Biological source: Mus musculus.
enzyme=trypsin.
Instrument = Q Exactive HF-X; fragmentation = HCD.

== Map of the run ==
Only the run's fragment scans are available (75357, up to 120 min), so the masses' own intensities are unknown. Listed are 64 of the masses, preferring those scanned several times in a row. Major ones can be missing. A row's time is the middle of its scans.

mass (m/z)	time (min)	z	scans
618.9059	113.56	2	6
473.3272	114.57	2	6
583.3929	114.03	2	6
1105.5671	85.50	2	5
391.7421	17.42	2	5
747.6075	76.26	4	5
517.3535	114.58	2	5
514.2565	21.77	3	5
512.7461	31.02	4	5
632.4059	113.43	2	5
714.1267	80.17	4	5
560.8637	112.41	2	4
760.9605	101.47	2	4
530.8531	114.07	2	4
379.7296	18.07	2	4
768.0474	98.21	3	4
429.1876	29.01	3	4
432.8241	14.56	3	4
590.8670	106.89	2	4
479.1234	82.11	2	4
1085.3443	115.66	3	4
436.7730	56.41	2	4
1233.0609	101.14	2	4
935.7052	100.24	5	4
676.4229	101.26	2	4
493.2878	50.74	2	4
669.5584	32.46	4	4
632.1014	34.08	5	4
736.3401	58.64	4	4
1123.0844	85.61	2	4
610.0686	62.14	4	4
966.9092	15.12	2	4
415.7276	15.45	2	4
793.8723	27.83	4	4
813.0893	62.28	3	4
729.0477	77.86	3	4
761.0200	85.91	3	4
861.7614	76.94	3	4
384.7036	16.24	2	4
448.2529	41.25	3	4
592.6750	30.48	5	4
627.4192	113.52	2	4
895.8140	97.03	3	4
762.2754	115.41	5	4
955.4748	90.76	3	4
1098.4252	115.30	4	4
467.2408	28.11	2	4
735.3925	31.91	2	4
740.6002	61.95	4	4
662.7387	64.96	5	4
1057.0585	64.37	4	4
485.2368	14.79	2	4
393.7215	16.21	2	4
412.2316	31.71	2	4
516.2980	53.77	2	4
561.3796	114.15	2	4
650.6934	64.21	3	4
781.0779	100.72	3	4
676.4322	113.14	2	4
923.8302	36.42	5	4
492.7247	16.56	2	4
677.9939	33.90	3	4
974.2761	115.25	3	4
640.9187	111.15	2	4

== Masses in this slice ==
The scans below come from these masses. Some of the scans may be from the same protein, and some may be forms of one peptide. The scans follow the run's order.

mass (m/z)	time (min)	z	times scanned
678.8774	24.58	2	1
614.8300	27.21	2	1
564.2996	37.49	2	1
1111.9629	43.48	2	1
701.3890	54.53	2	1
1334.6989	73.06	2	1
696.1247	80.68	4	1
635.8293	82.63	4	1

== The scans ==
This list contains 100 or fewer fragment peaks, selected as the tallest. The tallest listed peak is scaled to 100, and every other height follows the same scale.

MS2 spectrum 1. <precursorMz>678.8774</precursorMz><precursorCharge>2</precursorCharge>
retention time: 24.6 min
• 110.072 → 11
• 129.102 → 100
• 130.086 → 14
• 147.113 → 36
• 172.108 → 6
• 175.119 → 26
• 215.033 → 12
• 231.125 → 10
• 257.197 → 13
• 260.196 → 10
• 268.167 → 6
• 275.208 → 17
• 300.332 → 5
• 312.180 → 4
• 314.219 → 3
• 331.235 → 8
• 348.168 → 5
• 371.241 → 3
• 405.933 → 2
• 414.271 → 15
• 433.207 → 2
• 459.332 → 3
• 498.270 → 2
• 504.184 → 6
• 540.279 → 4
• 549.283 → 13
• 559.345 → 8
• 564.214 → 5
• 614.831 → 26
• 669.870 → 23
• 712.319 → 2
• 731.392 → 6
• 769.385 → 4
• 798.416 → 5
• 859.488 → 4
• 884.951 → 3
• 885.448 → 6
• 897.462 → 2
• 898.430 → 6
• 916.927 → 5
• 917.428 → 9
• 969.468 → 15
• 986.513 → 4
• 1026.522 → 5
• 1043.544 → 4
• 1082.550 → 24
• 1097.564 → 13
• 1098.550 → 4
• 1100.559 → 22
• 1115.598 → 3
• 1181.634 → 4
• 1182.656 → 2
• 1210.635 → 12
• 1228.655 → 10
Interpreted peaks: [(147.11, "y1"), (260.20, "y2"), (331.24, "y3"), (559.35, "y5"), (731.39, "y7"), (986.51, "y10"), (1043.54, "y11"), (1100.56, "y12"), (1228.66, "y13"), (614.83, "y13²⁺"), (257.20, "b2"), (314.22, "b3"), (371.24, "b4"), (798.42, "b9"), (1026.52, "b11"), (1097.56, "b12"), (549.28, "b12²⁺"), (1210.64, "b13"), (129.10, "y1-H2O"), (130.09, "y1-NH3"), (1082.55, "y12-H2O"), (540.28, "b12-H2O²⁺"), (1182.66, "a13"), (669.87, "p-H2O²⁺")]
Suggested sequence: KKGGPSAGDVEAIK - 0.99
Protein: U2 small nuclear ribonucleoprotein A' (Snrpa1, P57784)

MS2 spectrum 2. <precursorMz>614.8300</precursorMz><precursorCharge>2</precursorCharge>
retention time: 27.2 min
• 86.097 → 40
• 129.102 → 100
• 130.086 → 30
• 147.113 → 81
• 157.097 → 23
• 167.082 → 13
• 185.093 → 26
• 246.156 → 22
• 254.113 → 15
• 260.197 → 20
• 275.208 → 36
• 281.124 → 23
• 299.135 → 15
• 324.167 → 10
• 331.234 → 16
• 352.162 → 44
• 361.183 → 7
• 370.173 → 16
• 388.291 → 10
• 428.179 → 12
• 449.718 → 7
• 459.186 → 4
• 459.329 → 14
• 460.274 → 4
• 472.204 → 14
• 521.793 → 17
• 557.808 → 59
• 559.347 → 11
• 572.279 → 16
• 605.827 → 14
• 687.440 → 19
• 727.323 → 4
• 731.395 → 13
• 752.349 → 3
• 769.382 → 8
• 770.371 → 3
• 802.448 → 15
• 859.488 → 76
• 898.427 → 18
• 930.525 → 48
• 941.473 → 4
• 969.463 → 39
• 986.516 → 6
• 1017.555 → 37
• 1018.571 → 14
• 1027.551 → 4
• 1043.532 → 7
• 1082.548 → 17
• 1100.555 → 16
Interpreted peaks: no assignments
Suggested sequence: not identified

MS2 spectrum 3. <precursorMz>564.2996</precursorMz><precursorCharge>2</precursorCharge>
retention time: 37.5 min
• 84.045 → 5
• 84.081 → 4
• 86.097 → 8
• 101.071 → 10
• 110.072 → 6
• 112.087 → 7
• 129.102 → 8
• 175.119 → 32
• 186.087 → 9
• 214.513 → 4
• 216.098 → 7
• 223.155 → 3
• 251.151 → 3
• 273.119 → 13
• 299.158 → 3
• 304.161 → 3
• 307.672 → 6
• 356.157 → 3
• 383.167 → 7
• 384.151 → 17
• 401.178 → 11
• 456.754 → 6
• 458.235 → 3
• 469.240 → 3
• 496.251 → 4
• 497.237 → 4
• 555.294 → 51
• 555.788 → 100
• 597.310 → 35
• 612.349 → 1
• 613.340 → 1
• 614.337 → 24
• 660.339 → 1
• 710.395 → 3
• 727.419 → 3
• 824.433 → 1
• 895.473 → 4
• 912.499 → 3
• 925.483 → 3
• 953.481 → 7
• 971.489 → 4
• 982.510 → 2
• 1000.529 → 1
Interpreted peaks: [(175.12, "y1"), (304.16, "y2"), (614.34, "y5"), (307.67, "y5²⁺"), (727.42, "y6"), (912.50, "y8"), (456.75, "y8²⁺"), (216.10, "b2"), (273.12, "b3"), (401.18, "b4"), (824.43, "b8"), (953.48, "b9"), (597.31, "y5-NH3"), (299.16, "y5-NH3²⁺"), (710.40, "y6-NH3"), (895.47, "y8-NH3"), (982.51, "y9-NH3"), (383.17, "b4-H2O"), (384.15, "b4-NH3"), (496.25, "b5-H2O"), (497.24, "b5-NH3"), (101.07, "a1"), (925.48, "a9"), (555.29, "p-H2O²⁺"), (555.79, "p-NH3²⁺"), (186.09, "GQ internal"), (84.05, "E-H2O immonium"), (86.10, "L/I immonium"), (112.09, "R-NH3 immonium")]
Suggested sequence: QSGQIPGRER - 0.99
Protein: U2 small nuclear ribonucleoprotein A' (Snrpa1, P57784)

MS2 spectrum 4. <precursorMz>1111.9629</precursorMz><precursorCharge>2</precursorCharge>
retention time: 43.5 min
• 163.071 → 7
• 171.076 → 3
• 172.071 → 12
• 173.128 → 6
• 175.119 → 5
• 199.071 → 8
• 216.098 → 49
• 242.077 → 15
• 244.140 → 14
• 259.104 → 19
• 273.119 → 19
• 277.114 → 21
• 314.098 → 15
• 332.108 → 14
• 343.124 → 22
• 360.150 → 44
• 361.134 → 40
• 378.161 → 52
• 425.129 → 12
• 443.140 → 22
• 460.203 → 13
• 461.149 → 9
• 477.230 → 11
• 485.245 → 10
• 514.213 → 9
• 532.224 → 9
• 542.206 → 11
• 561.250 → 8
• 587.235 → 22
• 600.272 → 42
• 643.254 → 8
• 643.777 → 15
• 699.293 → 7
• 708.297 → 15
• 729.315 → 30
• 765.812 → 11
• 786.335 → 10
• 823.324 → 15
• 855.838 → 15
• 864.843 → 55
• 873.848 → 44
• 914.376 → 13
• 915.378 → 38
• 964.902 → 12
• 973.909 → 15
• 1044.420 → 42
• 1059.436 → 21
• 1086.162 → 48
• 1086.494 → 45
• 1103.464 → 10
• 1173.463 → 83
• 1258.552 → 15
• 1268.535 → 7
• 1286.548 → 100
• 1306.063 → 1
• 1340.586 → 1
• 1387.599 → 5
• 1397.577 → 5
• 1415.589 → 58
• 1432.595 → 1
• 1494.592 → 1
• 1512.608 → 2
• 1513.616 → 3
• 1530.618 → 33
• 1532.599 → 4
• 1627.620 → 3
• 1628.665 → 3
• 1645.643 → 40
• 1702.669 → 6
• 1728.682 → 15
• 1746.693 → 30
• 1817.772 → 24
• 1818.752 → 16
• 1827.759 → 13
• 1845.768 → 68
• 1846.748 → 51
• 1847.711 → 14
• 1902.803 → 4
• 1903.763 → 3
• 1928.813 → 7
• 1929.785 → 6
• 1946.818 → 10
Interpreted peaks: [(163.07, "y2"), (277.11, "y3"), (378.16, "y4"), (477.23, "y5"), (1494.59, "y14"), (244.14, "b2"), (485.25, "b5"), (600.27, "b6"), (729.32, "b7"), (786.34, "b8"), (915.38, "b9"), (1044.42, "b10"), (1173.46, "b11"), (587.24, "b11²⁺"), (1286.55, "b12"), (643.78, "b12²⁺"), (1415.59, "b13"), (708.30, "b13²⁺"), (1530.62, "b14"), (765.81, "b14²⁺"), (1645.64, "b15"), (823.32, "b15²⁺"), (1746.69, "b16"), (873.85, "b16²⁺"), (1845.77, "b17"), (1946.82, "b18"), (973.91, "b18²⁺"), (1059.44, "b20²⁺"), (259.10, "y3-H2O"), (360.15, "y4-H2O"), (361.13, "y4-NH3"), (460.20, "y5-NH3"), (561.25, "y6-NH3"), (1268.54, "b12-H2O"), (1397.58, "b13-H2O"), (699.29, "b13-H2O²⁺"), (1512.61, "b14-H2O"), (1627.62, "b15-H2O"), (1728.68, "b16-H2O"), (864.84, "b16-H2O²⁺"), (1827.76, "b17-H2O"), (914.38, "b17-H2O²⁺"), (1929.79, "b18-NH3"), (964.90, "b18-H2O²⁺"), (1258.55, "a12"), (1387.60, "a13"), (1817.77, "a17"), (172.07, "NG internal"), (216.10, "TN internal"), (273.12, "TNG internal"), (314.10, "SDE-H2O internal"), (332.11, "SDE internal"), (461.15, "EDDT internal"), (1513.62, "b14-H2O isotope")]
Suggested sequence: RSGPSDEGEEEIEDDTVTNGS - 0.99
Protein: U2 small nuclear ribonucleoprotein A' (Snrpa1, P57784)

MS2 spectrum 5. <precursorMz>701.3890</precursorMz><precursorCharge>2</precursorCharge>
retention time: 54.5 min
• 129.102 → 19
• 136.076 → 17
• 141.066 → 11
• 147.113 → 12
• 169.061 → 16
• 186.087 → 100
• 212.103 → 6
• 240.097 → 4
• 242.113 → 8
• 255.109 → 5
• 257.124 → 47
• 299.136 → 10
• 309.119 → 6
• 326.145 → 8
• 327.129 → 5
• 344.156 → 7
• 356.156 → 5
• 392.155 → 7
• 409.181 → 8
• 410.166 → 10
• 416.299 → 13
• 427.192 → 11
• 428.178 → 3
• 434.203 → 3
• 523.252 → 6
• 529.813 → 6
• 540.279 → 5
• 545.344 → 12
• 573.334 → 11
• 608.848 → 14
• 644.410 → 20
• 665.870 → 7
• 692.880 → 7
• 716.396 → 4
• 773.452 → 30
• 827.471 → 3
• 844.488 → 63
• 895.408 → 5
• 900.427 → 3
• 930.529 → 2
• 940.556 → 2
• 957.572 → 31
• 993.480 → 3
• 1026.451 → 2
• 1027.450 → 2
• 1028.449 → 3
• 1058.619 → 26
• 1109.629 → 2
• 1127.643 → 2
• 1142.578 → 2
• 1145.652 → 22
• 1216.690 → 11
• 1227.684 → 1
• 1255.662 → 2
Interpreted peaks: [(147.11, "y1"), (416.30, "y3"), (545.34, "y4"), (644.41, "y5"), (773.45, "y6"), (844.49, "y7"), (957.57, "y8"), (1058.62, "y9"), (529.81, "y9²⁺"), (1145.65, "y10"), (573.33, "y10²⁺"), (1216.69, "y11"), (608.85, "y11²⁺"), (665.87, "y12²⁺"), (186.09, "b2"), (257.12, "b3"), (344.16, "b4"), (1142.58, "b11"), (1255.66, "b12"), (129.10, "y1-H2O"), (1127.64, "y10-H2O"), (169.06, "b2-NH3"), (240.10, "b3-NH3"), (326.15, "b4-H2O"), (327.13, "b4-NH3"), (427.19, "b5-H2O"), (428.18, "b5-NH3"), (540.28, "b6-H2O"), (692.88, "p-NH3²⁺")]
Suggested sequence: ANASTLAEVERLK - 0.99
Protein: U2 small nuclear ribonucleoprotein A' (Snrpa1, P57784)

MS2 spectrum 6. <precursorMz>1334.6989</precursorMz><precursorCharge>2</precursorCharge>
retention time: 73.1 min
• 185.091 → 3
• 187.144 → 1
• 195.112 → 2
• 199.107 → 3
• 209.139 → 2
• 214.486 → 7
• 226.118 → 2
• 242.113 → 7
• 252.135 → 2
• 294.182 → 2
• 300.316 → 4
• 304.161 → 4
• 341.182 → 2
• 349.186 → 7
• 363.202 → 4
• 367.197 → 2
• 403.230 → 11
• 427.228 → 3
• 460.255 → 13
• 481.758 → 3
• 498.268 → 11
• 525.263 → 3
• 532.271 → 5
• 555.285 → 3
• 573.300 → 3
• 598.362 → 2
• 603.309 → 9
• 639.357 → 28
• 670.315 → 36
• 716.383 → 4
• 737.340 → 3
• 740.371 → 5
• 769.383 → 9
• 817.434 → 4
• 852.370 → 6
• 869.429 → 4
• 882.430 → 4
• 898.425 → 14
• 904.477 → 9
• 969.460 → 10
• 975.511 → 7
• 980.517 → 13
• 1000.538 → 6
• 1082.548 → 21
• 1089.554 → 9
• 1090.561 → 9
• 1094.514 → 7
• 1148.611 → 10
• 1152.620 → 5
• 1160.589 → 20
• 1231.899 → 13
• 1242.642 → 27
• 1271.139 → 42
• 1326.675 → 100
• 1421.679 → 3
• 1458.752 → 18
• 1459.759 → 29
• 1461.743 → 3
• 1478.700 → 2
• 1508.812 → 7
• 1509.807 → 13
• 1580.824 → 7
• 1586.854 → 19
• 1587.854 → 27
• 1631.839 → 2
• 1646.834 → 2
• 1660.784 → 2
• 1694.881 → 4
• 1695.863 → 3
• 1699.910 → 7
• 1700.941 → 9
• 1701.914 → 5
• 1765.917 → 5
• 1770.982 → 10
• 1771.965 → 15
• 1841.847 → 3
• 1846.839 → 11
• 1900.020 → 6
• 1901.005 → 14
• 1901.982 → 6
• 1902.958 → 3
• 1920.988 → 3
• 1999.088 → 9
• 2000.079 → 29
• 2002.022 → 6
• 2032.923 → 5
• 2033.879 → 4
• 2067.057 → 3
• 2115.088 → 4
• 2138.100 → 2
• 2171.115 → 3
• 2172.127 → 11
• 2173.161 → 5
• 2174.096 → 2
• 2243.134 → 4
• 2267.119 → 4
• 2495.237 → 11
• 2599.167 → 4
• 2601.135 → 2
Interpreted peaks: [(304.16, "y2"), (403.23, "y3"), (532.27, "y4"), (603.31, "y5"), (716.38, "y6"), (817.43, "y7"), (904.48, "y8"), (975.51, "y9"), (1089.55, "y10"), (1160.59, "y11"), (1458.75, "y14"), (1586.85, "y15"), (1699.91, "y16"), (1770.98, "y17"), (1900.02, "y18"), (1999.09, "y19"), (2171.12, "y21"), (427.23, "b5"), (498.27, "b6"), (555.29, "b7"), (670.32, "b8"), (769.38, "b9"), (898.43, "b10"), (969.46, "b11"), (1082.55, "b12"), (1508.81, "b16"), (226.12, "b3-NH3"), (185.09, "PS internal"), (242.11, "GPS internal"), (1090.56, "y10 isotope"), (1459.76, "y14 isotope"), (1509.81, "b16 isotope"), (1587.85, "y15 isotope")]
Suggested sequence: KGGPSAGDVEAIKNAIANASTLAEVER - 0.99
Protein: U2 small nuclear ribonucleoprotein A' (Snrpa1, P57784)

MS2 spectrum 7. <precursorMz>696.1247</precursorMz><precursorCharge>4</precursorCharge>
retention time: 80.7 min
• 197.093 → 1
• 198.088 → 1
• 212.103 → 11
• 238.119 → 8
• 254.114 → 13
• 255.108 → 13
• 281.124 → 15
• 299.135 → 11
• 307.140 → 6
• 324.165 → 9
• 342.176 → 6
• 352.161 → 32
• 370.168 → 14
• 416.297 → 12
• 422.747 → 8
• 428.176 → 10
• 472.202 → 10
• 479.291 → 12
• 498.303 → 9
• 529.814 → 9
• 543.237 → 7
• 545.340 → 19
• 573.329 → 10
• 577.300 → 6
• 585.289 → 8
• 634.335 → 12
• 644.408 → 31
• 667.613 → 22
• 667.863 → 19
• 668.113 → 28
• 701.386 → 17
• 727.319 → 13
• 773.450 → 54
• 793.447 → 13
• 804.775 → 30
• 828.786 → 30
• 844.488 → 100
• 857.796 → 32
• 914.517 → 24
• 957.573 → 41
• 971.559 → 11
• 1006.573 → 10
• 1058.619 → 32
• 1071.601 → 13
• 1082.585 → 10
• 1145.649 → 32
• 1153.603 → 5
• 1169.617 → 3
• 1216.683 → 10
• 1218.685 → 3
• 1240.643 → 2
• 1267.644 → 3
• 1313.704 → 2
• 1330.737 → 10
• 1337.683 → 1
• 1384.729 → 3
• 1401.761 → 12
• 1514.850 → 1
Compared with scan 5, this peptide measures about 1379.71 Da heavier. Recurring here: scan 5's y6, y7, y8, y9, y9²⁺, y10, y10²⁺ and y11.
Interpreted peaks: [(416.30, "y3"), (545.34, "y4"), (644.41, "y5"), (773.45, "y6"), (844.49, "y7"), (422.75, "y7²⁺"), (957.57, "y8"), (479.29, "y8²⁺"), (1058.62, "y9"), (529.81, "y9²⁺"), (1145.65, "y10"), (573.33, "y10²⁺"), (1216.68, "y11"), (1330.74, "y12"), (1401.76, "y13"), (701.39, "y13²⁺"), (1514.85, "y14"), (793.45, "y15²⁺"), (914.52, "y17²⁺"), (1006.57, "y19²⁺"), (804.78, "y23³⁺"), (667.61, "y26⁴⁺"), (212.10, "b3"), (299.14, "b4"), (370.17, "b5"), (1313.70, "y12-NH3"), (1384.73, "y13-NH3"), (281.12, "b4-H2O"), (352.16, "b5-H2O"), (342.18, "a5"), (428.18, "PSAGD internal"), (498.30, "VERL internal"), (667.86, "y26⁴⁺ isotope"), (668.11, "y26⁴⁺ 2nd isotope")]
Suggested sequence: GGPSAGDVEAIKNAIANASTLAEVERLK - 0.99
Protein: U2 small nuclear ribonucleoprotein A' (Snrpa1, P57784)

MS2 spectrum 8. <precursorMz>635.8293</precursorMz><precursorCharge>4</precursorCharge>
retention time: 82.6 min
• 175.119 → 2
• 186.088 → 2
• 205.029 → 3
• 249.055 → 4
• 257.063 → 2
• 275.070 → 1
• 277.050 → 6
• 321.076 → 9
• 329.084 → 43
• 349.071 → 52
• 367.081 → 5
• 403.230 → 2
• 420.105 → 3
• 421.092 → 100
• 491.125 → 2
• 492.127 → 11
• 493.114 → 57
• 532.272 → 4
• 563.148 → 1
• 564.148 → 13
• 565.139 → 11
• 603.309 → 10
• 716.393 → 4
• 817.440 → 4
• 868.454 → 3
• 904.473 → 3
Relative to scan 6, the neutral mass is about 128.10 Da lighter. The peaks in common include scan 6's y3, y4, y5, y6, y7 and y8.
Interpreted peaks: [(175.12, "y1"), (403.23, "y3"), (532.27, "y4"), (603.31, "y5"), (716.39, "y6"), (817.44, "y7"), (904.47, "y8")]
Suggested sequence: GGPSAGDVEAIKNAIANASTLAEVER - 0.90
Protein: U2 small nuclear ribonucleoprotein A' (Snrpa1, P57784)

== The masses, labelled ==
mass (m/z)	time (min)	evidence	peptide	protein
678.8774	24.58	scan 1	KKGGPSAGDVEAIK	Snrpa1
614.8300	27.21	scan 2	unknown	-
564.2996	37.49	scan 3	QSGQIPGRER	Snrpa1
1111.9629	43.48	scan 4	RSGPSDEGEEEIEDDTVTNGS	Snrpa1
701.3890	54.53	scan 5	ANASTLAEVERLK	Snrpa1
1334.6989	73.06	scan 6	KGGPSAGDVEAIKNAIANASTLAEVER	Snrpa1
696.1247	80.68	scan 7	GGPSAGDVEAIKNAIANASTLAEVERLK	Snrpa1
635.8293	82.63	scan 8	GGPSAGDVEAIKNAIANASTLAEVER	Snrpa1

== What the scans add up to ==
- Scans 1, 3, 4, 5, 6, 7 and 8: 7 peptides of U2 small nuclear ribonucleoprotein A' (Snrpa1, P57784). These scans cover residues 192-221 and 225-255 of its 255 residues.